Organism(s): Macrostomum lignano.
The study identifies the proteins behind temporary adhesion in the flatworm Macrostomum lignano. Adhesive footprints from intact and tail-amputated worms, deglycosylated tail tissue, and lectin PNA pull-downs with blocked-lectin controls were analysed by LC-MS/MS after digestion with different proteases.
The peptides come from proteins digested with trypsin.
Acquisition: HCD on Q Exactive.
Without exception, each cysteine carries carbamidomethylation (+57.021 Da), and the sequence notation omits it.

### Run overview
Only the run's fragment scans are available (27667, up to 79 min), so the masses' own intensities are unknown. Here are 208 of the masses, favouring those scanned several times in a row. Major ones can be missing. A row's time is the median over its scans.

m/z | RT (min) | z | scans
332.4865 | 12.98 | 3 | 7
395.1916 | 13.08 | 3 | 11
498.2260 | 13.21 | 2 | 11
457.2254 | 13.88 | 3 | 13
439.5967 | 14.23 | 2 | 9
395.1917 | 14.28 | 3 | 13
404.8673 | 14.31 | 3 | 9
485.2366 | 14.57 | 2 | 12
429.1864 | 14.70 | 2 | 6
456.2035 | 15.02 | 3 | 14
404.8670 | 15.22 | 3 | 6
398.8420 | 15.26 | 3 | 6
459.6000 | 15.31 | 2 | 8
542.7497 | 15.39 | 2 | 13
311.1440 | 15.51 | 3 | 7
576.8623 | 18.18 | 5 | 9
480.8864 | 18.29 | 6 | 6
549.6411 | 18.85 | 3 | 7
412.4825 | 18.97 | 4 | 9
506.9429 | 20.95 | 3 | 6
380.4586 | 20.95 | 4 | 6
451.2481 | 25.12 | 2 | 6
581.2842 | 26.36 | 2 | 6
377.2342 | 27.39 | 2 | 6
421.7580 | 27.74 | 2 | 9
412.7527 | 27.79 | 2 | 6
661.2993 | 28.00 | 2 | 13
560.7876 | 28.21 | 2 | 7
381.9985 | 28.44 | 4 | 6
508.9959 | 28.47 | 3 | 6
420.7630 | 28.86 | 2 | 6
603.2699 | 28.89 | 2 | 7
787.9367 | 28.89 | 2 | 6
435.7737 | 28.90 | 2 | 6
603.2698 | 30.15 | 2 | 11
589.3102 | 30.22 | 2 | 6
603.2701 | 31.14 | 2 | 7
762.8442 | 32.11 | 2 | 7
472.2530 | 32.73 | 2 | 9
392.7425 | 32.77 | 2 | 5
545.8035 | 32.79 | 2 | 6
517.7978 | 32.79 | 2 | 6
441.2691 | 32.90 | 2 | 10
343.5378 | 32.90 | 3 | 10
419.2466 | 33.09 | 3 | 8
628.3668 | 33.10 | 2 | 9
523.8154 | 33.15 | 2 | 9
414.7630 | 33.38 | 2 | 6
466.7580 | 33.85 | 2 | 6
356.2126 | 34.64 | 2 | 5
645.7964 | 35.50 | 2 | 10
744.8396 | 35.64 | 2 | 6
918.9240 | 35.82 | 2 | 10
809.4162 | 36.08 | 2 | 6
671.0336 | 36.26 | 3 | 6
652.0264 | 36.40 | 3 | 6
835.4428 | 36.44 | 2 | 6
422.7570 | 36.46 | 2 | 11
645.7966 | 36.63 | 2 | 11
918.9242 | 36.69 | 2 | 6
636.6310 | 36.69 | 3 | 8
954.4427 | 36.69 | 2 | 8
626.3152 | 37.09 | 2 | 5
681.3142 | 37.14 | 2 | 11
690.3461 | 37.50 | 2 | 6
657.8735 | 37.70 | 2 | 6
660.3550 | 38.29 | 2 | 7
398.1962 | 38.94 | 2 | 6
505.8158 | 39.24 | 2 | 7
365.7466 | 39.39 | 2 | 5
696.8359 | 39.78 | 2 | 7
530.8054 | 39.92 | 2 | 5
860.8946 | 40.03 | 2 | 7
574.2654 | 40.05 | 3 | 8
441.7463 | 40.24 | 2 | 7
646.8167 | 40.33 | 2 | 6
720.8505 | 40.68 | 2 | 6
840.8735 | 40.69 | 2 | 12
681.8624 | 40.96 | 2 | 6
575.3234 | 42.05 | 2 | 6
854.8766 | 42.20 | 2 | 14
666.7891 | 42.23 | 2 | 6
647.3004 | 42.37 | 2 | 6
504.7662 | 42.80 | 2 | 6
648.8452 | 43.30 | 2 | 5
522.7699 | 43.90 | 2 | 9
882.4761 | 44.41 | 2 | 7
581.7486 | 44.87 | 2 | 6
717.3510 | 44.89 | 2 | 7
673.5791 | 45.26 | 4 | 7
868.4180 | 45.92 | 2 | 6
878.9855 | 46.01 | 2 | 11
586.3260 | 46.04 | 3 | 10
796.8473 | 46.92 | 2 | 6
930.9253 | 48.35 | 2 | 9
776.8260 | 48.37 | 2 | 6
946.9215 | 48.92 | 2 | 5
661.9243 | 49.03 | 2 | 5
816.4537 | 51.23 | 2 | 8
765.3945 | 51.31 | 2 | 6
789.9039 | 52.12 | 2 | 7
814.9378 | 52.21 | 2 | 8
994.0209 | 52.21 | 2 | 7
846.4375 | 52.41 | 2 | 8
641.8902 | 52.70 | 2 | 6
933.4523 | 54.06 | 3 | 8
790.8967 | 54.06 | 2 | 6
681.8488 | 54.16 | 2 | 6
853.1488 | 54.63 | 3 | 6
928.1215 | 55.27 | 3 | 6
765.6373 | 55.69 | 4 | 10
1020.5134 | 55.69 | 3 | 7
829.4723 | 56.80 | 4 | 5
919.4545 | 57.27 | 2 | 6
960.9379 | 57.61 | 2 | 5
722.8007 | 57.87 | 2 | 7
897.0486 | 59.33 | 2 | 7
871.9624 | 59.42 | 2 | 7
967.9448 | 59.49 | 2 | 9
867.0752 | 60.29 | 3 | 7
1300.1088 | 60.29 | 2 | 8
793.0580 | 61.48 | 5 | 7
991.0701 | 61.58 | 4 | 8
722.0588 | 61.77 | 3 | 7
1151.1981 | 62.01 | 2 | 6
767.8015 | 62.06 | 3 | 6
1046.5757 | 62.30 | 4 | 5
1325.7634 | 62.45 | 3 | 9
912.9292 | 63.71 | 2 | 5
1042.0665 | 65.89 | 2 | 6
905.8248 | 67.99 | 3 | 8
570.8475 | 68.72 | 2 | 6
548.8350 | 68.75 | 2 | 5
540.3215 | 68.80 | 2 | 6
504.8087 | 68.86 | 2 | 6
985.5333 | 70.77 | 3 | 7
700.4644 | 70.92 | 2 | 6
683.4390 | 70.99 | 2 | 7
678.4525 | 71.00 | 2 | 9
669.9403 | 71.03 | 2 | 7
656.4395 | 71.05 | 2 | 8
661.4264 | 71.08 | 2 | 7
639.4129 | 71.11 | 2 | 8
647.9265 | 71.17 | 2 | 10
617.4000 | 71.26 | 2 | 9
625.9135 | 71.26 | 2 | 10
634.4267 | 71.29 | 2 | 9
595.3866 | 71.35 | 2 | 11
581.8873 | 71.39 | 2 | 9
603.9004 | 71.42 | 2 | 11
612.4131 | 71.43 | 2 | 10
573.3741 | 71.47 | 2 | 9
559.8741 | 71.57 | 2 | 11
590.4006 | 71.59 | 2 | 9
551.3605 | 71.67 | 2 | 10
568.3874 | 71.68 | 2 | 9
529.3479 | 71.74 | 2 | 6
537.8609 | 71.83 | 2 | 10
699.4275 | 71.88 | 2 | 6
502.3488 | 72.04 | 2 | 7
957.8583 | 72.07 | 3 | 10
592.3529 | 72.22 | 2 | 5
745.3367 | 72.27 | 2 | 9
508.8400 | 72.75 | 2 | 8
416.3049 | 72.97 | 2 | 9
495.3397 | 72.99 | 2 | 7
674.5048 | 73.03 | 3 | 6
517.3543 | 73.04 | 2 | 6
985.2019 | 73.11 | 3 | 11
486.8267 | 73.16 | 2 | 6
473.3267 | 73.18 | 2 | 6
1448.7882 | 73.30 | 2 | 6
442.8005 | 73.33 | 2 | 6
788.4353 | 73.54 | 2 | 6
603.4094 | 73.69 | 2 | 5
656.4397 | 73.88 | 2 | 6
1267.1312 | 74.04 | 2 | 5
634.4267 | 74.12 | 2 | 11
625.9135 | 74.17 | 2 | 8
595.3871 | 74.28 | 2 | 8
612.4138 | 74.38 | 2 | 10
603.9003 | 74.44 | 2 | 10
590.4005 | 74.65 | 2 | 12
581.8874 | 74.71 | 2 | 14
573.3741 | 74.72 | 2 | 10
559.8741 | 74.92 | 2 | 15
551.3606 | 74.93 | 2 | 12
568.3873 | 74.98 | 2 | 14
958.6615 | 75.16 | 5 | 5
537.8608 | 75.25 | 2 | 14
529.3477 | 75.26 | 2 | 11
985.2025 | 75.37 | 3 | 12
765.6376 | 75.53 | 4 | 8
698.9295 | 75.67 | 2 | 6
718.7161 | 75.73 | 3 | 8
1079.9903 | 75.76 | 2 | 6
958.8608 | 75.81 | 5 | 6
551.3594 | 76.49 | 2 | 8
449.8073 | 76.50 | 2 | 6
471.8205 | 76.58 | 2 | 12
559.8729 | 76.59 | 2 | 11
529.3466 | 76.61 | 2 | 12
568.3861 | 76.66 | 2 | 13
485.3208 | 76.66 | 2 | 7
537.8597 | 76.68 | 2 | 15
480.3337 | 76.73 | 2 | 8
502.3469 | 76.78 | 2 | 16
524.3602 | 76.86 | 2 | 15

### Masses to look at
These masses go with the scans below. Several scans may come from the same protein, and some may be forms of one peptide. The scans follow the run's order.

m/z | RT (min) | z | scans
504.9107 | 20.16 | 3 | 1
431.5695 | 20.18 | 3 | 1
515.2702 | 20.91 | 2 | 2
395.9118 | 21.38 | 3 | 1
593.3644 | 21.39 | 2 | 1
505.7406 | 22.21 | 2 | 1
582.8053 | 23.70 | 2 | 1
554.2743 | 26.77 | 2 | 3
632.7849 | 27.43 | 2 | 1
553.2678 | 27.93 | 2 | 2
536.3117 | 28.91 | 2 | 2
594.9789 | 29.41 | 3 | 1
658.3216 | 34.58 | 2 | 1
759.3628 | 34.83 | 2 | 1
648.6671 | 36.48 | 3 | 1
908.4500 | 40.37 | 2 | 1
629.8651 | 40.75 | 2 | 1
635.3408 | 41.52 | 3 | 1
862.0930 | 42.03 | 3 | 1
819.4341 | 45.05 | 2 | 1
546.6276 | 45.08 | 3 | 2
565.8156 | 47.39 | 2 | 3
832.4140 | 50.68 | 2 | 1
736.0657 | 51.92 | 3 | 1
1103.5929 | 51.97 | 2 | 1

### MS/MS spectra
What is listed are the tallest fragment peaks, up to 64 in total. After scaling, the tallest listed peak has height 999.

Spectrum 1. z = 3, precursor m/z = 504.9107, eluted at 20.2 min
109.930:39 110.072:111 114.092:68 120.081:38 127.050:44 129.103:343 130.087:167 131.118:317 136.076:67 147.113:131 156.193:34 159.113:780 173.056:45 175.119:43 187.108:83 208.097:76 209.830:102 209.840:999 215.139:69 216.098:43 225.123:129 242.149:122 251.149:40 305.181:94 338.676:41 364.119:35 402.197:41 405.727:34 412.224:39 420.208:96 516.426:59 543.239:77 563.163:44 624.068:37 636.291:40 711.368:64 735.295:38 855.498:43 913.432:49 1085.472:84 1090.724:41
Peaks accounted for: 147.113 = y1 +K | 305.181 = y3 +SA | 420.208 = y4 +D | 711.368 = y6 +YK | 913.432 = y8 +DS | 1085.472 = y10 +GD | 543.239 = y10 2+ | 636.291 = y12 2+ +SV | 242.149 = b2 +LQ | 129.103 = y1-H2O | 130.087 = y1-NH3 | 402.197 = y4-H2O | 225.123 = b2-NH3 | 136.076 = imm(Y)
Suggested sequence: LQSVGDDSYKDSAK
Confidence: confident, 99%
Source protein: SH3 domain-containing protein (BOX15_Mlig018154g1, A0A267GU25)

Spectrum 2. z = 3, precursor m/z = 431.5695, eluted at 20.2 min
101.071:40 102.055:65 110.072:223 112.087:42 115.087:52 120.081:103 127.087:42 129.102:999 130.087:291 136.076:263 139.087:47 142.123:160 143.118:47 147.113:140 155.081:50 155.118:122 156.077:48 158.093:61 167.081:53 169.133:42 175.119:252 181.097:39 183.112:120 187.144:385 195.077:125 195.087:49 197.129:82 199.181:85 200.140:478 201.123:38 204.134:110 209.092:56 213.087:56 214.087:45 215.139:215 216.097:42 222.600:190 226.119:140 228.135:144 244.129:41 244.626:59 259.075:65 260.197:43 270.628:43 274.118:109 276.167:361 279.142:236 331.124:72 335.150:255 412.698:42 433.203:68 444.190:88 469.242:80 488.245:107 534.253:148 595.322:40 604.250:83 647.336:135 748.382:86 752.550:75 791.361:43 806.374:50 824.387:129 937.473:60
Peaks accounted for: 147.113 = y1 +K | 595.322 = y4 +RYE | 824.387 = y6 +ND | 412.698 = y6 2+ | 937.473 = y7 +I | 469.242 = y7 2+ | 129.102 = y1-H2O | 130.087 = y1-NH3 | 806.374 = y6-H2O | 226.119 = b2-NH3 | 102.055 = imm(E) | 112.087 = imm(R-NH3) | 136.076 = imm(Y)
Suggested sequence: KNLINDRYEK
Confidence: fairly confident, 90%
Source protein: SH3 domain-containing protein (BOX15_Mlig018154g1, A0A267GU25)

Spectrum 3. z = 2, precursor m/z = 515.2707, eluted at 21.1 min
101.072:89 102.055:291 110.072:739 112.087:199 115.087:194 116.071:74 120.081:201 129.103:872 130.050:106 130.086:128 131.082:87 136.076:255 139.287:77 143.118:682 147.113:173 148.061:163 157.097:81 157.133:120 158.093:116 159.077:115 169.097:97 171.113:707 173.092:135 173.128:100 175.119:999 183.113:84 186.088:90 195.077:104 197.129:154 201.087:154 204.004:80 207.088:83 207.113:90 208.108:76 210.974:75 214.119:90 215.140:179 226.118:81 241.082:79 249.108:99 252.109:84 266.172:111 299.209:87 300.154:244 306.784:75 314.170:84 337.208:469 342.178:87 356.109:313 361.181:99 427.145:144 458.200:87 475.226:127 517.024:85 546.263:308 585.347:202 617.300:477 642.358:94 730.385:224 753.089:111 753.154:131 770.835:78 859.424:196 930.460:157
Peaks accounted for: 175.119 = y1 +R | 361.181 = y3 +AD | 475.226 = y4 +N | 546.263 = y5 +A | 617.300 = y6 +A | 730.385 = y7 +L | 859.424 = y8 +E | 930.460 = y9 +A | 171.113 = b2 +VA | 300.154 = b3 +E | 158.093 = y1-NH3 | 458.200 = y4-NH3 | 143.118 = a2 | 314.170 = internal AEL | 102.055 = imm(E) | 112.087 = imm(R-NH3)
Suggested sequence: VAELAANADR
Confidence: confident, 99%
Source protein: SH3 domain-containing protein (BOX15_Mlig018154g1, A0A267GU25)

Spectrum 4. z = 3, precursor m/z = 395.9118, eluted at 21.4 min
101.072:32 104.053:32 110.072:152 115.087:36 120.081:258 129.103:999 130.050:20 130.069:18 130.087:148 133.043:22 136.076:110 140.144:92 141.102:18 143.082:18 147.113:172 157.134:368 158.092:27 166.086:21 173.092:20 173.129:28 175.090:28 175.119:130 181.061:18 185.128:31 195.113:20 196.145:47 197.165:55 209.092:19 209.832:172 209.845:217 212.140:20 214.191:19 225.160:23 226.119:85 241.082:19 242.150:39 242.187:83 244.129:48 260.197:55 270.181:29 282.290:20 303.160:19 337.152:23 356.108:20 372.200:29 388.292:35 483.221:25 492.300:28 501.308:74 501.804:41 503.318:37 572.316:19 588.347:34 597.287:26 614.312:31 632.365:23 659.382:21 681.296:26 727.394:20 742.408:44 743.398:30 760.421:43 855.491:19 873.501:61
Peaks accounted for: 147.113 = y1 +K | 260.197 = y2 +I | 388.292 = y3 +K | 503.318 = y4 +D | 632.365 = y5 +E | 760.421 = y6 +Q | 873.501 = y7 +I | 501.308 = y8 2+ +K | 185.128 = b2 +AI | 129.103 = y1-H2O | 130.087 = y1-NH3 | 242.187 = y2-H2O | 742.408 = y6-H2O | 743.398 = y6-NH3 | 372.200 = y6-NH3 2+ | 855.491 = y7-H2O | 492.300 = y8-H2O 2+ | 157.134 = a2 | 101.072 = imm(Q)
Suggested sequence: AIKIQEDKIK
Confidence: confident, 99%
Source protein: SH3 domain-containing protein (BOX15_Mlig018154g1, A0A267GU25)

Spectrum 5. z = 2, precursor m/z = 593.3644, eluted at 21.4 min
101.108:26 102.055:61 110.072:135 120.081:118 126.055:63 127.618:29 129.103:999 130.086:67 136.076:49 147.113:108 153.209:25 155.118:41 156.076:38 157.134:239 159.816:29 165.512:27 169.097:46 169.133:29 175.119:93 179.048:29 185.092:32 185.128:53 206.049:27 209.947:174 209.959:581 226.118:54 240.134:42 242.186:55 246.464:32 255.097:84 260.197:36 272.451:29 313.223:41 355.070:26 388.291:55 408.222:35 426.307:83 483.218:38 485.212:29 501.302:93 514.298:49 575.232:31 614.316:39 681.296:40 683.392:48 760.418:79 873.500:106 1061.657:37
Same neutral mass as scan 4, in a different charge state and at about the same time. The peaks in common include scan 4's b2, y1, y2, y3, y6, y7 and y8 2+.
Peaks accounted for: 147.113 = y1 +K | 260.197 = y2 +I | 388.291 = y3 +K | 760.418 = y6 +QED | 873.500 = y7 +I | 501.302 = y8 2+ +K | 185.128 = b2 +AI | 313.223 = b3 +K | 426.307 = b4 +I | 129.103 = y1-H2O | 130.086 = y1-NH3 | 242.186 = y2-H2O | 157.134 = a2 | 101.108 = imm(K) | 102.055 = imm(E)
Suggested sequence: AIKIQEDKIK
Confidence: fairly confident, 90%
Source protein: SH3 domain-containing protein (BOX15_Mlig018154g1, A0A267GU25)

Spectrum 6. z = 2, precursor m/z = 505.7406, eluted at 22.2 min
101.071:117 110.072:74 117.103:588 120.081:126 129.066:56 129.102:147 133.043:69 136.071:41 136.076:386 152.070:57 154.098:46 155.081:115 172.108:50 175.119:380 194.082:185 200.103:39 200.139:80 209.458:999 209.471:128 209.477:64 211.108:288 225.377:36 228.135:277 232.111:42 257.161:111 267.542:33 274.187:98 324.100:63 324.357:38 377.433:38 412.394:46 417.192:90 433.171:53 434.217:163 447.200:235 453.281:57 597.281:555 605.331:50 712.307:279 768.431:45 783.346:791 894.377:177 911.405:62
Peaks accounted for: 175.119 = y1 +R | 274.187 = y2 +V | 434.217 = y3 +C | 597.281 = y4 +Y | 712.307 = y5 +D | 783.346 = y6 +A | 911.405 = y7 +Q | 228.135 = b2 +VQ | 257.161 = y2-NH3 | 417.192 = y3-NH3 | 894.377 = y7-NH3 | 447.200 = y7-H2O 2+ | 211.108 = b2-NH3 | 200.139 = a2 | 172.108 = internal QA-CO | 200.103 = internal QA | 324.100 = internal YC | 101.071 = imm(Q) | 133.043 = imm(C(cam)) | 136.076 = imm(Y)
Suggested sequence: VQADYCVR
Confidence: confident, 99%
Source protein: SH3 domain-containing protein (BOX15_Mlig018154g1, A0A267GU25)

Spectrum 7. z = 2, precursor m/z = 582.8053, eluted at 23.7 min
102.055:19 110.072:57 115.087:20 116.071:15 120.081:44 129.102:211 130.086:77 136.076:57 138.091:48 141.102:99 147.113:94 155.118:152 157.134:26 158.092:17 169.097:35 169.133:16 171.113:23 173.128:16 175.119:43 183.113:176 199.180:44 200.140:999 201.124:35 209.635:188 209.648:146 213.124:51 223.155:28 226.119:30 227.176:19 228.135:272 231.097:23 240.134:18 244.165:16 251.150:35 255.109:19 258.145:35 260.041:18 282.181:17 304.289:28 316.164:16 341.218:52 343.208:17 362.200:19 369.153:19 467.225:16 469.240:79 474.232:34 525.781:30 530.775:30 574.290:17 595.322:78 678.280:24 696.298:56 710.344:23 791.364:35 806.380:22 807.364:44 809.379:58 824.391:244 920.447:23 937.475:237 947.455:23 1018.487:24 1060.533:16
Compared with scan 2, this peptide measures about 128.09 Da lighter. The peaks in common include that scan's y1, y4, y6, y7 and y7 2+.
Peaks accounted for: 147.113 = y1 +K | 595.322 = y4 +RYE | 710.344 = y5 +D | 824.391 = y6 +N | 937.475 = y7 +I | 469.240 = y7 2+ | 525.781 = y8 2+ +L | 228.135 = b2 +NL | 341.218 = b3 +I | 1018.487 = b8 | 129.102 = y1-H2O | 130.086 = y1-NH3 | 258.145 = y2-H2O | 806.380 = y6-H2O | 807.364 = y6-NH3 | 920.447 = y7-NH3 | 200.140 = a2 | 574.290 = precursor-NH3 2+ | 199.180 = internal LI-CO | 227.176 = internal LI | 102.055 = imm(E) | 136.076 = imm(Y)
Suggested sequence: NLINDRYEK
Confidence: confident, 99%
Source protein: SH3 domain-containing protein (BOX15_Mlig018154g1, A0A267GU25)

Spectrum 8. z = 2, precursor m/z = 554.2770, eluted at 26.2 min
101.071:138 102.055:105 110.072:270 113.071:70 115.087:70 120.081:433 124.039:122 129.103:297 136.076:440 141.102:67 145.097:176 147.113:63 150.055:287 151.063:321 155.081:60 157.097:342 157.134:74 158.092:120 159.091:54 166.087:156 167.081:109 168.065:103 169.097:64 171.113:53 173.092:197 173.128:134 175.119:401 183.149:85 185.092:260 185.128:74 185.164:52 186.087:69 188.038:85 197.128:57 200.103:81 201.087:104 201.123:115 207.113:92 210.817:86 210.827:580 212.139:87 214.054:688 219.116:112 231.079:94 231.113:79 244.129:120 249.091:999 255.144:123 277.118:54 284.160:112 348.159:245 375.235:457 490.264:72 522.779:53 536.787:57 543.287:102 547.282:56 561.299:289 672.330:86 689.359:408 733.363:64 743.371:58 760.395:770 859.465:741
Peaks accounted for: 175.119 = y1 +R | 375.235 = y3 +SL | 490.264 = y4 +D | 561.299 = y5 +A | 689.359 = y6 +Q | 760.395 = y7 +A | 859.465 = y8 +V | 249.091 = b2 +TM[Oxidation] | 348.159 = b3 +V | 158.092 = y1-NH3 | 543.287 = y5-H2O | 672.330 = y6-NH3 | 743.371 = y7-NH3 | 185.092 = b2-CH4SO | 231.079 = b2-H2O | 284.160 = b3-CH4SO | 101.071 = imm(Q)
Suggested sequence: TM[Oxidation]VAQADSLR
Confidence: confident, 99%
Source protein: SH3 domain-containing protein (BOX15_Mlig018154g1, A0A267GU25)

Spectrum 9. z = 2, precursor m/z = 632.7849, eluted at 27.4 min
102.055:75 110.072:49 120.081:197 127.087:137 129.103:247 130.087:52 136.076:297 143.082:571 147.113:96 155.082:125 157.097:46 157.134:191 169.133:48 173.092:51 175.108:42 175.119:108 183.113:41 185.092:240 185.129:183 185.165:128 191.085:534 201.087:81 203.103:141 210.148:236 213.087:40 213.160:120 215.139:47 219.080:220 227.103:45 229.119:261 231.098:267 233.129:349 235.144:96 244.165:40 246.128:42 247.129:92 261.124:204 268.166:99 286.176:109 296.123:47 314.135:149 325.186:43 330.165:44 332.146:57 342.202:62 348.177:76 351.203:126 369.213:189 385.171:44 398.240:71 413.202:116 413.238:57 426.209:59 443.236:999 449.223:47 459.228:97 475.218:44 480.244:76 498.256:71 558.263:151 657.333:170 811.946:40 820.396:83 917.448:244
Peaks accounted for: 175.119 = y1 +R | 443.236 = y4 +PNG | 558.263 = y5 +D | 657.333 = y6 +V | 820.396 = y7 +Y | 917.448 = y8 +P | 459.228 = y8 2+ | 219.080 = b2 +SM | 426.209 = y4-NH3 | 191.085 = a2 | 475.218 = internal PYVD | 102.055 = imm(E) | 136.076 = imm(Y)
Suggested sequence: SMEPYVDPNGR
Confidence: confident, 99%
Source protein: SH3 domain-containing protein (BOX15_Mlig018154g1, A0A267GU25)

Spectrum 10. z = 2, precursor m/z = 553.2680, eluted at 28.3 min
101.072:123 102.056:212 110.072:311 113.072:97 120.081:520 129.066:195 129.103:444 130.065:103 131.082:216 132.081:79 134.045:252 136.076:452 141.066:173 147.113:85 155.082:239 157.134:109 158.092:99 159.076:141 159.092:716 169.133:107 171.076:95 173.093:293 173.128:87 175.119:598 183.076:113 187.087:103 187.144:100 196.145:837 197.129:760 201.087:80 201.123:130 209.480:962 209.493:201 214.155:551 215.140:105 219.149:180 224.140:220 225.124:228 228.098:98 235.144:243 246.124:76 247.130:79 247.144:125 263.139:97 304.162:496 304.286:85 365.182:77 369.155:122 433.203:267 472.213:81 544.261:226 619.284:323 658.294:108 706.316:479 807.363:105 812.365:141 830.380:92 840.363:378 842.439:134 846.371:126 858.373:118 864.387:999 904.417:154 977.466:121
Peaks accounted for: 175.119 = y1 +R | 304.162 = y2 +E | 433.203 = y3 +E | 619.284 = y4 +W | 706.316 = y5 +S | 807.363 = y6 +T | 864.387 = y7 +G | 977.466 = y8 +L | 158.092 = y1-NH3 | 846.371 = y7-H2O | 224.140 = b2-H2O | 225.124 = b2-NH3 | 101.072 = a1 | 214.155 = a2 | 544.261 = precursor-H2O 2+ | 102.056 = imm(E) | 159.092 = imm(W)
Suggested sequence: QLGTSWEER
Confidence: confident, 99%
Source protein: SH3 domain-containing protein (BOX15_Mlig018154g1, A0A267GU25)

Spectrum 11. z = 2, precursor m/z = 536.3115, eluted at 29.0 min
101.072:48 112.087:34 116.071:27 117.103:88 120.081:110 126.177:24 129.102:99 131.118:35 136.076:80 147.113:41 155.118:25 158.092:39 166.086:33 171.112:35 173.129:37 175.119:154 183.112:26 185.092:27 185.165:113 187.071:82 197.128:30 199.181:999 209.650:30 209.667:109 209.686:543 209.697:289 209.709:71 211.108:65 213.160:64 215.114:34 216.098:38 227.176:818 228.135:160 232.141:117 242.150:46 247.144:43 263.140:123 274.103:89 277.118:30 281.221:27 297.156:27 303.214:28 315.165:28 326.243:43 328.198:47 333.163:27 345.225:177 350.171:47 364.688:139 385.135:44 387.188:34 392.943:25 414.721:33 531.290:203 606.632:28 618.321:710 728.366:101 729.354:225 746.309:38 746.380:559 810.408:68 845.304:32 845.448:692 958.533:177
Peaks accounted for: 175.119 = y1 +R | 232.141 = y2 +G | 345.225 = y3 +L | 531.290 = y5 +GE | 618.321 = y6 +S | 746.380 = y7 +Q | 845.448 = y8 +V | 958.533 = y9 +L | 227.176 = b2 +IL | 326.243 = b3 +V | 158.092 = y1-NH3 | 215.114 = y2-NH3 | 328.198 = y3-NH3 | 728.366 = y7-H2O | 729.354 = y7-NH3 | 364.688 = y7-H2O 2+ | 199.181 = a2 | 171.112 = internal LG | 185.165 = internal LV-CO | 187.071 = internal GE | 213.160 = internal LV | 216.098 = internal QS | 228.135 = internal VQ | 274.103 = internal SGE | 297.156 = internal VQS-H2O | 315.165 = internal VQS | 387.188 = internal SGEL | 101.072 = imm(Q) | 112.087 = imm(R-NH3)
Suggested sequence: ILVQSGELGR
Confidence: confident, 99%
Source protein: SH3 domain-containing protein (BOX15_Mlig018154g1, A0A267GU25)

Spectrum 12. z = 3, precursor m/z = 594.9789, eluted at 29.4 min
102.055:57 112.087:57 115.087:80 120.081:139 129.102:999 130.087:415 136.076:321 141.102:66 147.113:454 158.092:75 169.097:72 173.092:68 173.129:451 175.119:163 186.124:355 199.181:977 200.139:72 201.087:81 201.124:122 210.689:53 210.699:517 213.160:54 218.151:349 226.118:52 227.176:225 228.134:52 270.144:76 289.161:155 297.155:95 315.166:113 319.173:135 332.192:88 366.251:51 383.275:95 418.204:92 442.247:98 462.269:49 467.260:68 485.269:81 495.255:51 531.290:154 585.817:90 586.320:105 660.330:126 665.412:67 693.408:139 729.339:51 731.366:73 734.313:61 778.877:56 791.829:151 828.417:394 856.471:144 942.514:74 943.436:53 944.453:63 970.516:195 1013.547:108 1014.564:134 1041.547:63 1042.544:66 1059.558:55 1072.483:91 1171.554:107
Peaks accounted for: 175.119 = y1 +R | 289.161 = y2 +N | 418.204 = y3 +E | 531.290 = y4 +I | 660.330 = y5 +E | 731.366 = y6 +A | 828.417 = y7 +P | 943.436 = y8 +D | 1072.483 = y9 +E | 1171.554 = y10 +V | 778.877 = y14 2+ | 227.176 = b2 +LI | 158.092 = y1-NH3 | 199.181 = a2 | 297.155 = internal EGK-H2O | 315.166 = internal EGK | 102.055 = imm(E) | 112.087 = imm(R-NH3)
Suggested sequence: LIAEGKVEDPAEIENR
Confidence: confident, 99%
Source protein: SH3 domain-containing protein (BOX15_Mlig018154g1, A0A267GU25)

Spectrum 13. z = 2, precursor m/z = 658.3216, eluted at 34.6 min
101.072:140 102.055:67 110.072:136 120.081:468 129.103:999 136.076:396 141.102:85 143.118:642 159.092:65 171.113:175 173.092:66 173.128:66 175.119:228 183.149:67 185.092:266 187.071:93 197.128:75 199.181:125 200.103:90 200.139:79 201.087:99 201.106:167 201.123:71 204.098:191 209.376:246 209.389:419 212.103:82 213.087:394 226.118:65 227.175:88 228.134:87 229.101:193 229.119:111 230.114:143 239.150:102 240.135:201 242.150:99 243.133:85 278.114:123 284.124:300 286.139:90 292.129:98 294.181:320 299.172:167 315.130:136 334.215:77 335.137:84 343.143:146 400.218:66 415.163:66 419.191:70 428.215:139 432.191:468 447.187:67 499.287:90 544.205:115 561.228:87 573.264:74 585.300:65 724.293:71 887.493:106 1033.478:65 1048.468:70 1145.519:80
Peaks accounted for: 294.181 = y2 +KF | 585.300 = y4 +YQ | 1048.468 = y8 | 1145.519 = y9 +P | 573.264 = y9 2+ | 171.113 = b2 +AV | 143.118 = a2 | 284.124 = internal PDA | 447.187 = internal PDAY | 561.228 = internal PDAYN | 724.293 = internal PDAYNY | 101.072 = imm(Q) | 120.081 = imm(F) | 136.076 = imm(Y)
Suggested sequence: AVPDAYNYQKF
Confidence: tentative, 45%
Not ruled out: another sequence or form - tentative, 55%
Source protein: SH3 domain-containing protein (BOX15_Mlig018154g1, A0A267GU25), if the peptide is right

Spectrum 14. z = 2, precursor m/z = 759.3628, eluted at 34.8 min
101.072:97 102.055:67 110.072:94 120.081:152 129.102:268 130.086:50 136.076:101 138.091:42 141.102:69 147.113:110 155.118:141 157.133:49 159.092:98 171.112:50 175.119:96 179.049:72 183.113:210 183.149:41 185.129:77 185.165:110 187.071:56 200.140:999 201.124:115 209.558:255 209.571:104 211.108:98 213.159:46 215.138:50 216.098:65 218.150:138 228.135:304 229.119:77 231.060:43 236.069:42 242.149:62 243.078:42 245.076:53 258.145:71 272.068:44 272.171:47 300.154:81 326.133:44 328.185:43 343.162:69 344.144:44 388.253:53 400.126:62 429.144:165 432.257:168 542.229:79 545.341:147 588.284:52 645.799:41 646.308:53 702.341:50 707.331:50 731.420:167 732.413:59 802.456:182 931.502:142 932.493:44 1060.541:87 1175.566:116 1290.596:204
Peaks accounted for: 147.113 = y1 +K | 432.257 = y3 +RE | 545.341 = y4 +I | 731.420 = y5 +W | 802.456 = y6 +A | 931.502 = y7 +E | 1060.541 = y8 +E | 1175.566 = y9 +D | 588.284 = y9 2+ | 1290.596 = y10 +D | 645.799 = y10 2+ | 702.341 = y11 2+ +L | 228.135 = b2 +NL | 343.162 = b3 +D | 129.102 = y1-H2O | 130.086 = y1-NH3 | 258.145 = y2-H2O | 211.108 = b2-NH3 | 326.133 = b3-NH3 | 200.140 = a2 | 201.124 = internal LD-CO | 229.119 = internal LD | 231.060 = internal DD | 245.076 = internal DE | 344.144 = internal LDD | 102.055 = imm(E) | 159.092 = imm(W)
Suggested sequence: NLDDEEAWIREK
Confidence: confident, 99%
Source protein: SH3 domain-containing protein (BOX15_Mlig018154g1, A0A267GU25)

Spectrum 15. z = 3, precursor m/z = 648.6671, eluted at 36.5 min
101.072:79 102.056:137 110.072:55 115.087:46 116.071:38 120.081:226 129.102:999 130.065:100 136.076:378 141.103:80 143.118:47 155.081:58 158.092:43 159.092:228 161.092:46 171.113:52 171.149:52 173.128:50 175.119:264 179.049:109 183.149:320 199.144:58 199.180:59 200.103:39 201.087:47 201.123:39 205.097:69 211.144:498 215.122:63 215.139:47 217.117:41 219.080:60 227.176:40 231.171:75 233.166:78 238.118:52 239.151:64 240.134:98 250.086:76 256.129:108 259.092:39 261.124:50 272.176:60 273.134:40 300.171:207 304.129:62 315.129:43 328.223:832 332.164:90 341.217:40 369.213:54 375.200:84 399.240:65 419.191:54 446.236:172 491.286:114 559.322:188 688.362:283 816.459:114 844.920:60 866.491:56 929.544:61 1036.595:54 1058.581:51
Peaks accounted for: 175.119 = y1 +R | 375.200 = y3 +AE | 446.236 = y4 +A | 559.322 = y5 +L | 688.362 = y6 +E | 816.459 = y7 +K | 929.544 = y8 +L | 1058.581 = y9 +E | 158.092 = y1-NH3 | 239.151 = b2-H2O | 240.134 = b2-NH3 | 120.081 = b2-H2O 2+ | 315.129 = internal AEN | 101.072 = imm(Q) | 102.056 = imm(E) | 159.092 = imm(W)
Suggested sequence: KQAENWEELKELAAER
Confidence: confident, 99%
Source protein: SH3 domain-containing protein (BOX15_Mlig018154g1, A0A267GU25)

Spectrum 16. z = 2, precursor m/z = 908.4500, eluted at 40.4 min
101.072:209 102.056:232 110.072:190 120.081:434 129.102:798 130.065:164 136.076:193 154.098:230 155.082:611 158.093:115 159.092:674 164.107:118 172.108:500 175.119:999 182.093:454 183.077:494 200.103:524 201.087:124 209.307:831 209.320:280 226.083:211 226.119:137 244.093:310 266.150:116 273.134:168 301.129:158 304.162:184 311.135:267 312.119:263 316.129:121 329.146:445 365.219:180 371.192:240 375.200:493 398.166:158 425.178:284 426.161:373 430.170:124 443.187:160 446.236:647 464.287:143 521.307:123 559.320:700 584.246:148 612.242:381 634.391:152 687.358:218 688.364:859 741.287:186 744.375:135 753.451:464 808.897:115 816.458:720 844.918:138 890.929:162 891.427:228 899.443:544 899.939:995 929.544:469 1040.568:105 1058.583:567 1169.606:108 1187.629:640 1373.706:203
Compared with scan 15, the neutral mass is about 128.09 Da lighter. The peaks in common include scan 15's y1, y3, y4, y5, y6, y7, y8 and y9.
Peaks accounted for: 175.119 = y1 +R | 304.162 = y2 +E | 375.200 = y3 +A | 446.236 = y4 +A | 559.320 = y5 +L | 688.364 = y6 +E | 816.458 = y7 +K | 929.544 = y8 +L | 1058.583 = y9 +E | 1187.629 = y10 +E | 1373.706 = y11 +W | 687.358 = y11 2+ | 744.375 = y12 2+ +N | 808.897 = y13 2+ +E | 200.103 = b2 +QA | 329.146 = b3 +E | 443.187 = b4 +N | 158.093 = y1-NH3 | 1040.568 = y9-H2O | 182.093 = b2-H2O | 183.077 = b2-NH3 | 311.135 = b3-H2O | 312.119 = b3-NH3 | 425.178 = b4-H2O | 426.161 = b4-NH3 | 612.242 = b5-NH3 | 741.287 = b6-NH3 | 101.072 = a1 | 172.108 = a2 | 899.443 = precursor-H2O 2+ | 899.939 = precursor-NH3 2+ | 201.087 = internal AE | 226.083 = internal EN-H2O | 244.093 = internal EN | 273.134 = internal NW-CO | 301.129 = internal NW | 316.129 = internal WE | 430.170 = internal ENW | 102.056 = imm(E) | 159.092 = imm(W)
Suggested sequence: QAENWEELKELAAER
Confidence: confident, 99%
Source protein: SH3 domain-containing protein (BOX15_Mlig018154g1, A0A267GU25)

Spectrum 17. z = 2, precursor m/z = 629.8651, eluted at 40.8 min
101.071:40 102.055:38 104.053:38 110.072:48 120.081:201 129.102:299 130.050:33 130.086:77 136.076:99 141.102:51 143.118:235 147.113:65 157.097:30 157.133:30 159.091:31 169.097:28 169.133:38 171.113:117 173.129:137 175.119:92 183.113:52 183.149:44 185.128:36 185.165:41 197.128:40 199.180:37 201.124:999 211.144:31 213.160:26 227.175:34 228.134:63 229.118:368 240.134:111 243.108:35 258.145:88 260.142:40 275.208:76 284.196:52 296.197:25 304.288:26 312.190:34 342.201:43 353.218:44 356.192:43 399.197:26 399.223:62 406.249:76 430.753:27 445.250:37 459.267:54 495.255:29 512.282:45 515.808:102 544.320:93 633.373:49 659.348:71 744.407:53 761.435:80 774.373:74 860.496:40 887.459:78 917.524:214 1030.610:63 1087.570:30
Peaks accounted for: 147.113 = y1 +K | 275.208 = y2 +K | 406.249 = y3 +M | 633.373 = y5 +NL | 761.435 = y6 +Q | 860.496 = y7 +V | 430.753 = y7 2+ | 917.524 = y8 +G | 459.267 = y8 2+ | 1030.610 = y9 +L | 515.808 = y9 2+ | 229.118 = b2 +DL | 342.201 = b3 +L | 399.223 = b4 +G | 129.102 = y1-H2O | 130.086 = y1-NH3 | 744.407 = y6-NH3 | 201.124 = a2 | 143.118 = internal LG-CO | 157.097 = internal GV | 171.113 = internal LG | 199.180 = internal LL-CO | 227.175 = internal LL | 228.134 = internal VQ | 243.108 = internal QN | 260.142 = internal MK | 284.196 = internal LLG | 356.192 = internal QNL | 399.197 = internal GVQN | 101.071 = imm(Q) | 104.053 = imm(M)
Suggested sequence: DLLGVQNLMKK
Confidence: confident, 99%
Source protein: SH3 domain-containing protein (BOX15_Mlig018154g1, A0A267GU25)

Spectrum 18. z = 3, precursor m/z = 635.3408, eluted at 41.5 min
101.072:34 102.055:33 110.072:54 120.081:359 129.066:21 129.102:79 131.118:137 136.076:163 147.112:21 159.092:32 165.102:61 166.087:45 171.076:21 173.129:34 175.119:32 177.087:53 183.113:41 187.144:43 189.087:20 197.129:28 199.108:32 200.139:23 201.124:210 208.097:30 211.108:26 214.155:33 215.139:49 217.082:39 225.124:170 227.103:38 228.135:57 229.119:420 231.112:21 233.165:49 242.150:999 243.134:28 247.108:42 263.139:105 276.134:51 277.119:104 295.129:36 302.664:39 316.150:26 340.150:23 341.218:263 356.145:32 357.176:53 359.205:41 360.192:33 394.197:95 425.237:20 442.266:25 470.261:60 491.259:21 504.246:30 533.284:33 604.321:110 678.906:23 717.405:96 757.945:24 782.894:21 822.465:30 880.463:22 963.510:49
Peaks accounted for: 175.119 = y1 +R | 217.082 = b2 +TD | 316.150 = b3 +V | 189.087 = a2 | 102.055 = imm(E) | 159.092 = imm(W)
Suggested sequence: TDVVESWIKDKESIVR
Confidence: tentative, 60%
Not ruled out: another sequence or form - tentative, 40%
Source protein: SH3 domain-containing protein (BOX15_Mlig018154g1, A0A267GU25), if the peptide is right

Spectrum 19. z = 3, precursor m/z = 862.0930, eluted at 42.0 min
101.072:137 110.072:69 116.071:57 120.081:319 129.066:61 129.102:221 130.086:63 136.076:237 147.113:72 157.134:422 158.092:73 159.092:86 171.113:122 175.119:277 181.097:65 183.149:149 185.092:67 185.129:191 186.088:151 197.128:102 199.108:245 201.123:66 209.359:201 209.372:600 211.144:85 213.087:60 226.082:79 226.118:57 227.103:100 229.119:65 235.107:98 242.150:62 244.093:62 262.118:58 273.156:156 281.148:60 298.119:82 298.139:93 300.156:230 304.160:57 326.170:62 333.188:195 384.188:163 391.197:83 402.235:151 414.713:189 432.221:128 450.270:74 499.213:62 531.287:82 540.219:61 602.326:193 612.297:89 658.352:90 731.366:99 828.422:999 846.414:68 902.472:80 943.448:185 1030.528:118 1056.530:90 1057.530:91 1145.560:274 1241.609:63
Peaks accounted for: 175.119 = y1 +R | 304.160 = y2 +E | 432.221 = y3 +Q | 531.287 = y4 +V | 602.326 = y5 +A | 731.366 = y6 +E | 828.422 = y7 +P | 414.713 = y7 2+ | 943.448 = y8 +D | 1056.530 = y9 +L | 1241.609 = y11 +GQ | 185.129 = b2 +IA | 300.156 = b3 +D | 902.472 = b8 | 1030.528 = b9 +Q | 1145.560 = b10 +D | 158.092 = y1-NH3 | 612.297 = y11-H2O 2+ | 157.134 = a2 | 171.113 = internal AV | 181.097 = internal PT-H2O | 185.092 = internal DP-CO | 186.088 = internal GQ | 199.108 = internal PT | 201.123 = internal DL-CO | 213.087 = internal DP | 227.103 = internal PE | 229.119 = internal DL | 242.150 = internal QL | 244.093 = internal QD | 298.139 = internal PEA | 326.170 = internal LDP | 384.188 = internal PTGQ | 101.072 = imm(Q) | 120.081 = imm(F) | 1057.530 = y9 M+1
Suggested sequence: IADLDRFAQDPTGQLDPEAVQER
Confidence: confident, 99%
Source protein: SH3 domain-containing protein (BOX15_Mlig018154g1, A0A267GU25)

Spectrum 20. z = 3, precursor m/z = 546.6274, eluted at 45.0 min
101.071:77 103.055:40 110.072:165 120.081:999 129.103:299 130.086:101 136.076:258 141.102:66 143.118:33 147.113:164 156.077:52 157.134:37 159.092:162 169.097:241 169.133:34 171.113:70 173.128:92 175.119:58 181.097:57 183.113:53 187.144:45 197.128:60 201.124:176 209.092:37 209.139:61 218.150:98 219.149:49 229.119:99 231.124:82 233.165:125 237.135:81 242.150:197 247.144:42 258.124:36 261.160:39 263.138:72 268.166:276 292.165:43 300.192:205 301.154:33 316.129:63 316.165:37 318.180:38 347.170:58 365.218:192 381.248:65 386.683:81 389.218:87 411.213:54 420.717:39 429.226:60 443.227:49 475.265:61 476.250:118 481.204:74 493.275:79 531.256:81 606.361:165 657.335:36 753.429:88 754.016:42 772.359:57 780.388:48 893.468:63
Peaks accounted for: 147.113 = y1 +K | 218.150 = y2 +A | 365.218 = y3 +F | 183.113 = y3 2+ | 493.275 = y4 +Q | 247.144 = y4 2+ | 606.361 = y5 +L | 753.429 = y6 +F | 292.165 = b2 +YK | 429.226 = b3 +H | 657.335 = b5 +VE | 772.359 = b6 +D | 386.683 = b6 2+ | 443.227 = b7 2+ +L | 129.103 = y1-H2O | 130.086 = y1-NH3 | 201.124 = y2-NH3 | 475.265 = y4-H2O | 476.250 = y4-NH3 | 411.213 = b3-H2O | 209.139 = internal HV-CO | 229.119 = internal VE | 233.165 = internal LF-CO | 237.135 = internal HV | 242.150 = internal LQ | 261.160 = internal LF | 347.170 = internal QFA | 389.218 = internal FLQ | 481.204 = internal HVED | 101.071 = imm(Q) | 110.072 = imm(H) | 120.081 = imm(F) | 136.076 = imm(Y)
Suggested sequence: YKHVEDLFLQFAK
Confidence: confident, 99%
Source protein: SH3 domain-containing protein (BOX15_Mlig018154g1, A0A267GU25)

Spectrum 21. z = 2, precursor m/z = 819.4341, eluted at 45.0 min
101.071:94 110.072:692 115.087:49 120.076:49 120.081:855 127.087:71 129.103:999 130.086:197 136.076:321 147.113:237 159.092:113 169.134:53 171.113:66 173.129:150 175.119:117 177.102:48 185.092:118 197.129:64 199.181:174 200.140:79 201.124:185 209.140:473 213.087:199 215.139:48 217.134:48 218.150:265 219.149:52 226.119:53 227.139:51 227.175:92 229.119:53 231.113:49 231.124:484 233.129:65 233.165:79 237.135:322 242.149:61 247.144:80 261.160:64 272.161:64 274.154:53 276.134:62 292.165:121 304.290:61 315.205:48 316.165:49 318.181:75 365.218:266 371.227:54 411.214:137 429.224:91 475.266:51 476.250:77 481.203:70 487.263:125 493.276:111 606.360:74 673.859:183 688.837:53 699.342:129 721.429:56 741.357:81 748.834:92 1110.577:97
The same neutral mass as scan 20, at another charge and at about the same time. Recurring here: scan 20's b2, b3, y1, y2, y3, y4 and y5.
Peaks accounted for: 147.113 = y1 +K | 218.150 = y2 +A | 365.218 = y3 +F | 493.276 = y4 +Q | 606.360 = y5 +L | 1110.577 = y9 | 673.859 = y11 2+ +HV | 292.165 = b2 +YK | 429.224 = b3 +H | 129.103 = y1-H2O | 130.086 = y1-NH3 | 200.140 = y2-H2O | 201.124 = y2-NH3 | 475.266 = y4-H2O | 476.250 = y4-NH3 | 274.154 = b2-H2O | 411.214 = b3-H2O | 209.140 = internal HV-CO | 229.119 = internal VE | 233.165 = internal LF-CO | 237.135 = internal HV | 242.149 = internal LQ | 261.160 = internal LF | 276.134 = internal QF | 481.203 = internal HVED | 101.071 = imm(Q) | 110.072 = imm(H) | 120.081 = imm(F) | 136.076 = imm(Y)
Suggested sequence: YKHVEDLFLQFAK
Confidence: confident, 99%
Source protein: SH3 domain-containing protein (BOX15_Mlig018154g1, A0A267GU25)

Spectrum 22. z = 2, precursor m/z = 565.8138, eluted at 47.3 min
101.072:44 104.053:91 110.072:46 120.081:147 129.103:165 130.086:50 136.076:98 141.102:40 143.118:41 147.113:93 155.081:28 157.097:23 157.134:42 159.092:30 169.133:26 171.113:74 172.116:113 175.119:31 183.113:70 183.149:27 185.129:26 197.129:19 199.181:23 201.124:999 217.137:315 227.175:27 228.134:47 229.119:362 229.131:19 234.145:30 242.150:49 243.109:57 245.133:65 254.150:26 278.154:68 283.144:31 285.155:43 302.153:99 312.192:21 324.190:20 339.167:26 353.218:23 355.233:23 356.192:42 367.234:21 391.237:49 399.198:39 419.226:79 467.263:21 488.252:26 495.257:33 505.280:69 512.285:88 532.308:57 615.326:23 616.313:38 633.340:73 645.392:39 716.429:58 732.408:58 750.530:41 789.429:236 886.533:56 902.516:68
Against scan 17, the neutral mass is about 128.10 Da lighter. Shared peaks include scan 17's b2 and y1. Moved by the same mass: scan 17's y3 to 278.154 (y2 here), y5 to 505.280 (y4 here), y6 to 633.340 (y5 here), y7 to 732.408 (y6 here), y8 to 789.429 (y7 here).
Peaks accounted for: 147.113 = y1 +K | 278.154 = y2 +M | 391.237 = y3 +L | 505.280 = y4 +N | 633.340 = y5 +Q | 732.408 = y6 +V | 789.429 = y7 +G | 902.516 = y8 +L | 229.119 = b2 +DL | 129.103 = y1-H2O | 130.086 = y1-NH3 | 488.252 = y4-NH3 | 616.313 = y5-NH3 | 324.190 = b3-H2O | 201.124 = a2 | 143.118 = internal LG-CO | 157.097 = internal GV | 171.113 = internal LG | 199.181 = internal LL-CO | 217.137 = internal LM-CO | 227.175 = internal LL | 228.134 = internal VQ | 243.109 = internal QN | 245.133 = internal LM | 285.155 = internal GVQ | 356.192 = internal QNL | 399.198 = internal GVQN | 101.072 = imm(Q) | 104.053 = imm(M)
Suggested sequence: DLLGVQNLMK
Confidence: confident, 99%
Source protein: SH3 domain-containing protein (BOX15_Mlig018154g1, A0A267GU25)

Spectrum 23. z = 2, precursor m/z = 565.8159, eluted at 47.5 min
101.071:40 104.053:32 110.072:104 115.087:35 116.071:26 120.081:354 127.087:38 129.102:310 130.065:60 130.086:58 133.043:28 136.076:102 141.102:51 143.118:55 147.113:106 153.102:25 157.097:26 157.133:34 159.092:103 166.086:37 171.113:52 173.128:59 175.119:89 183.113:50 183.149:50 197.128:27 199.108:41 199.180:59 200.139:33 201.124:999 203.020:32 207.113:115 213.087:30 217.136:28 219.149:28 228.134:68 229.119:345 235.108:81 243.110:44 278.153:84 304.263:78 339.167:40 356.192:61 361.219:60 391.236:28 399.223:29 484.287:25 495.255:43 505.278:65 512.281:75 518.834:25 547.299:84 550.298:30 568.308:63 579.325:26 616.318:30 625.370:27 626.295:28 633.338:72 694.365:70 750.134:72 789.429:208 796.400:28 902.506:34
Same precursor as scan 22 and at about the same time. Shared peaks include scan 22's b2, y1, y2, y3, y4, y5, y7 and y8.
Peaks accounted for: 147.113 = y1 +K | 278.153 = y2 +M | 391.236 = y3 +L | 505.278 = y4 +N | 633.338 = y5 +Q | 789.429 = y7 +GV | 902.506 = y8 +L | 229.119 = b2 +DL | 399.223 = b4 +LG | 129.102 = y1-H2O | 130.086 = y1-NH3 | 616.318 = y5-NH3 | 201.124 = a2 | 356.192 = internal QNL | 101.071 = imm(Q) | 104.053 = imm(M)
Suggested sequence: DLLGVQNLMK
Confidence: confident, 99%
Source protein: SH3 domain-containing protein (BOX15_Mlig018154g1, A0A267GU25)

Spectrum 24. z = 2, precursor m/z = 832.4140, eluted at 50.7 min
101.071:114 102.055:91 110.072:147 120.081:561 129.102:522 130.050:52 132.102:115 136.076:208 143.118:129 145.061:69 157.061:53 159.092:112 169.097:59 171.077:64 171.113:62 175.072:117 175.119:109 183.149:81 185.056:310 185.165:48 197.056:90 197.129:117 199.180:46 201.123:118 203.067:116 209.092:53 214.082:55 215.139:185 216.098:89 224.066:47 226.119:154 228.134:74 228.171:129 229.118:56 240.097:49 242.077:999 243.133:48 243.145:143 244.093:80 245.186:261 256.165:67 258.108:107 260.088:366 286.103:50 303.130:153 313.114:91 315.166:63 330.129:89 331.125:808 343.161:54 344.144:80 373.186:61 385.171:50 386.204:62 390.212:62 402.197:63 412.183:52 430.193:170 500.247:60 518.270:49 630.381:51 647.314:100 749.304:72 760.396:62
Peaks accounted for: 132.102 = y1 +L | 245.186 = y2 +I | 630.381 = y5 +KQE | 203.067 = b2 +DS | 260.088 = b3 +G | 331.125 = b4 +A | 430.193 = b5 +V | 185.056 = b2-H2O | 242.077 = b3-H2O | 313.114 = b4-H2O | 412.183 = b5-H2O | 175.072 = a2 | 303.130 = a4 | 402.197 = a5 | 143.118 = internal AV-CO | 145.061 = internal SG | 171.113 = internal AV | 201.123 = internal DL-CO | 215.139 = internal EI-CO | 216.098 = internal SGA | 228.134 = internal GAV | 229.118 = internal DL | 240.097 = internal QE-H2O | 243.133 = internal EI | 243.145 = internal NK | 258.108 = internal QE | 315.166 = internal SGAV | 330.129 = internal VDD | 343.161 = internal GAVD | 344.144 = internal DDL | 386.204 = internal KQE | 390.212 = internal FNK | 500.247 = internal NKQE | 518.270 = internal FNKQ | 101.071 = imm(Q) | 102.055 = imm(E) | 120.081 = imm(F)
Suggested sequence: DSGAVDDLFNKQEIL
Confidence: confident, 99%
Source protein: SH3 domain-containing protein (BOX15_Mlig018154g1, A0A267GU25)

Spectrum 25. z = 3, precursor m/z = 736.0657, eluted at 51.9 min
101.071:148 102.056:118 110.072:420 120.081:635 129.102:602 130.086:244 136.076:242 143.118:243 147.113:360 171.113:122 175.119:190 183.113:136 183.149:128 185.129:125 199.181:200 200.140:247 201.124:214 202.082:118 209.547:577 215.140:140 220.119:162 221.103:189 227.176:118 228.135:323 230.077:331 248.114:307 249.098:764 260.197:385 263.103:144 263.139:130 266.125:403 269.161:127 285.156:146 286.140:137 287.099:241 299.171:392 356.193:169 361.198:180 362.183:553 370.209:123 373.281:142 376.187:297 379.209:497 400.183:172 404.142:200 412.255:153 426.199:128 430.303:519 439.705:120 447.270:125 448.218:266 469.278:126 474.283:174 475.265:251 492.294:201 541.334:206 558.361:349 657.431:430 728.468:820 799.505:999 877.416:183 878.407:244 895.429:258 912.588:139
Peaks accounted for: 147.113 = y1 +K | 260.197 = y2 +L | 373.281 = y3 +L | 430.303 = y4 +G | 558.361 = y5 +Q | 657.431 = y6 +V | 728.468 = y7 +A | 799.505 = y8 +A | 912.588 = y9 +L | 266.125 = b2 +QH | 379.209 = b3 +L | 492.294 = b4 +L | 895.429 = b8 | 448.218 = b8 2+ | 129.102 = y1-H2O | 130.086 = y1-NH3 | 541.334 = y5-NH3 | 248.114 = b2-H2O | 249.098 = b2-NH3 | 361.198 = b3-H2O | 362.183 = b3-NH3 | 474.283 = b4-H2O | 475.265 = b4-NH3 | 877.416 = b8-H2O | 878.407 = b8-NH3 | 439.705 = b8-NH3 2+ | 101.071 = a1 | 143.118 = internal LG-CO | 171.113 = internal LG | 183.113 = internal LS-H2O | 185.129 = internal LA | 199.181 = internal LL-CO | 200.140 = internal NL-CO | 201.124 = internal LS | 202.082 = internal SN | 227.176 = internal LL | 228.135 = internal NL | 230.077 = internal ND | 285.156 = internal VQG | 286.140 = internal DLG | 287.099 = internal GDN | 299.171 = internal NLA | 356.193 = internal AVQG | 370.209 = internal NLAA | 400.183 = internal NDLG | 404.142 = internal SSND | 412.255 = internal QGLL | 110.072 = imm(H)
Suggested sequence: QHLLSSNDLGDNLAAVQGLLK
Confidence: confident, 99%
Source protein: SH3 domain-containing protein (BOX15_Mlig018154g1, A0A267GU25)

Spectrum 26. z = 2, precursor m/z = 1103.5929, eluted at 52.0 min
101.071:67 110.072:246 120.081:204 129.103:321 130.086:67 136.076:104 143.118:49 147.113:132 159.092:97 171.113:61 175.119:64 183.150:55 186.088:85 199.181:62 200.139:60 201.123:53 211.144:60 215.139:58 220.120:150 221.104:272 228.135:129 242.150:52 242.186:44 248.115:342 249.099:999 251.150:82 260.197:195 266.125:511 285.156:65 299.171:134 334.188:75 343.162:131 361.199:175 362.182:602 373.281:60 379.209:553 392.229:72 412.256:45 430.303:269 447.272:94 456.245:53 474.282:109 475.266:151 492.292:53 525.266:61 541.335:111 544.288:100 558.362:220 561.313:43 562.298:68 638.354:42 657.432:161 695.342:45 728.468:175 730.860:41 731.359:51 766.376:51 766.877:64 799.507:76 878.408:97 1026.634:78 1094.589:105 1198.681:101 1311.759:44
The same neutral mass as scan 25, at another charge and at about the same time. Shared peaks include scan 25's y1, y2, y3, y4, y5, y6, y7 and y8.
Peaks accounted for: 147.113 = y1 +K | 260.197 = y2 +L | 373.281 = y3 +L | 430.303 = y4 +G | 558.362 = y5 +Q | 657.432 = y6 +V | 728.468 = y7 +A | 799.507 = y8 +A | 1026.634 = y10 +NL | 1198.681 = y12 +GD | 1311.759 = y13 +L | 266.125 = b2 +QH | 379.209 = b3 +L | 492.292 = b4 +L | 129.103 = y1-H2O | 130.086 = y1-NH3 | 242.186 = y2-H2O | 541.335 = y5-NH3 | 248.115 = b2-H2O | 249.099 = b2-NH3 | 361.199 = b3-H2O | 362.182 = b3-NH3 | 474.282 = b4-H2O | 475.266 = b4-NH3 | 561.313 = b5-H2O | 562.298 = b5-NH3 | 878.408 = b8-NH3 | 695.342 = b13-H2O 2+ | 730.860 = b14-H2O 2+ | 731.359 = b14-NH3 2+ | 766.376 = b15-H2O 2+ | 766.877 = b15-NH3 2+ | 101.071 = a1 | 1094.589 = precursor-H2O 2+ | 143.118 = internal LG-CO | 171.113 = internal LG | 186.088 = internal QG | 200.139 = internal NL-CO | 201.123 = internal LS | 228.135 = internal NL | 242.150 = internal AAV | 251.150 = internal HL | 285.156 = internal VQG | 299.171 = internal NLA | 343.162 = internal NDL | 412.256 = internal QGLL | 110.072 = imm(H)
Suggested sequence: QHLLSSNDLGDNLAAVQGLLK
Confidence: confident, 99%
Source protein: SH3 domain-containing protein (BOX15_Mlig018154g1, A0A267GU25)

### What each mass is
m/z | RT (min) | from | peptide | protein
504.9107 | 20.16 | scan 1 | LQSVGDDSYKDSAK | SH3 domain-containing protein (A0A267GU25)
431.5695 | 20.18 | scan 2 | KNLINDRYEK | SH3 domain-containing protein (A0A267GU25)
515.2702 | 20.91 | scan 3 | VAELAANADR | SH3 domain-containing protein (A0A267GU25)
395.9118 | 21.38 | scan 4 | AIKIQEDKIK | SH3 domain-containing protein (A0A267GU25)
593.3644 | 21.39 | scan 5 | AIKIQEDKIK | SH3 domain-containing protein (A0A267GU25)
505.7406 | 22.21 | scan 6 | VQADYCVR | SH3 domain-containing protein (A0A267GU25)
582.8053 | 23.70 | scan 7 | NLINDRYEK | SH3 domain-containing protein (A0A267GU25)
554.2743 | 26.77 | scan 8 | TM[Oxidation]VAQADSLR | SH3 domain-containing protein (A0A267GU25)
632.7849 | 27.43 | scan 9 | SMEPYVDPNGR | SH3 domain-containing protein (A0A267GU25)
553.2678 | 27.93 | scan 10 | QLGTSWEER | SH3 domain-containing protein (A0A267GU25)
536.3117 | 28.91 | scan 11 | ILVQSGELGR | SH3 domain-containing protein (A0A267GU25)
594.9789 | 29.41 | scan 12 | LIAEGKVEDPAEIENR | SH3 domain-containing protein (A0A267GU25)
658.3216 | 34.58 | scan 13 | AVPDAYNYQKF (only a guess) | SH3 domain-containing protein (A0A267GU25), if the peptide is right
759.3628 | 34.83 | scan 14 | NLDDEEAWIREK | SH3 domain-containing protein (A0A267GU25)
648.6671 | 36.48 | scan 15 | KQAENWEELKELAAER | SH3 domain-containing protein (A0A267GU25)
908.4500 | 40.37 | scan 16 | QAENWEELKELAAER | SH3 domain-containing protein (A0A267GU25)
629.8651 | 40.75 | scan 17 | DLLGVQNLMKK | SH3 domain-containing protein (A0A267GU25)
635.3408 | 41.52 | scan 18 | TDVVESWIKDKESIVR (uncertain) | SH3 domain-containing protein (A0A267GU25), if the peptide is right
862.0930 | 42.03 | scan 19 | IADLDRFAQDPTGQLDPEAVQER | SH3 domain-containing protein (A0A267GU25)
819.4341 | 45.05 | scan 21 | YKHVEDLFLQFAK | SH3 domain-containing protein (A0A267GU25)
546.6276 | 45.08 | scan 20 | YKHVEDLFLQFAK | SH3 domain-containing protein (A0A267GU25)
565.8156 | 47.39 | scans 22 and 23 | DLLGVQNLMK | SH3 domain-containing protein (A0A267GU25)
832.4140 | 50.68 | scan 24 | DSGAVDDLFNKQEIL | SH3 domain-containing protein (A0A267GU25)
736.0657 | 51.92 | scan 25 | QHLLSSNDLGDNLAAVQGLLK | SH3 domain-containing protein (A0A267GU25)
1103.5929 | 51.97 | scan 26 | QHLLSSNDLGDNLAAVQGLLK | SH3 domain-containing protein (A0A267GU25)

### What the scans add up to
- Scans 1, 2, 3, 4, 5, 6, 7, 8, 9, 10, 11, 12, 14, 15, 16, 17, 19, 20, 21, 22, 23, 24, 25 and 26: 20 peptides of SH3 domain-containing protein (BOX15_Mlig018154g1, A0A267GU25). These scans cover residues 1374-1382, 1439-1458, 1517-1530, 1545-1554, 1638-1652, 1663-1695, 1719-1730, 1732-1752, 1777-1792, 1795-1810, 1838-1858, 2034-2046 and 2380-2398 of its 2416 residues. Scans 13 and 18 may belong here too.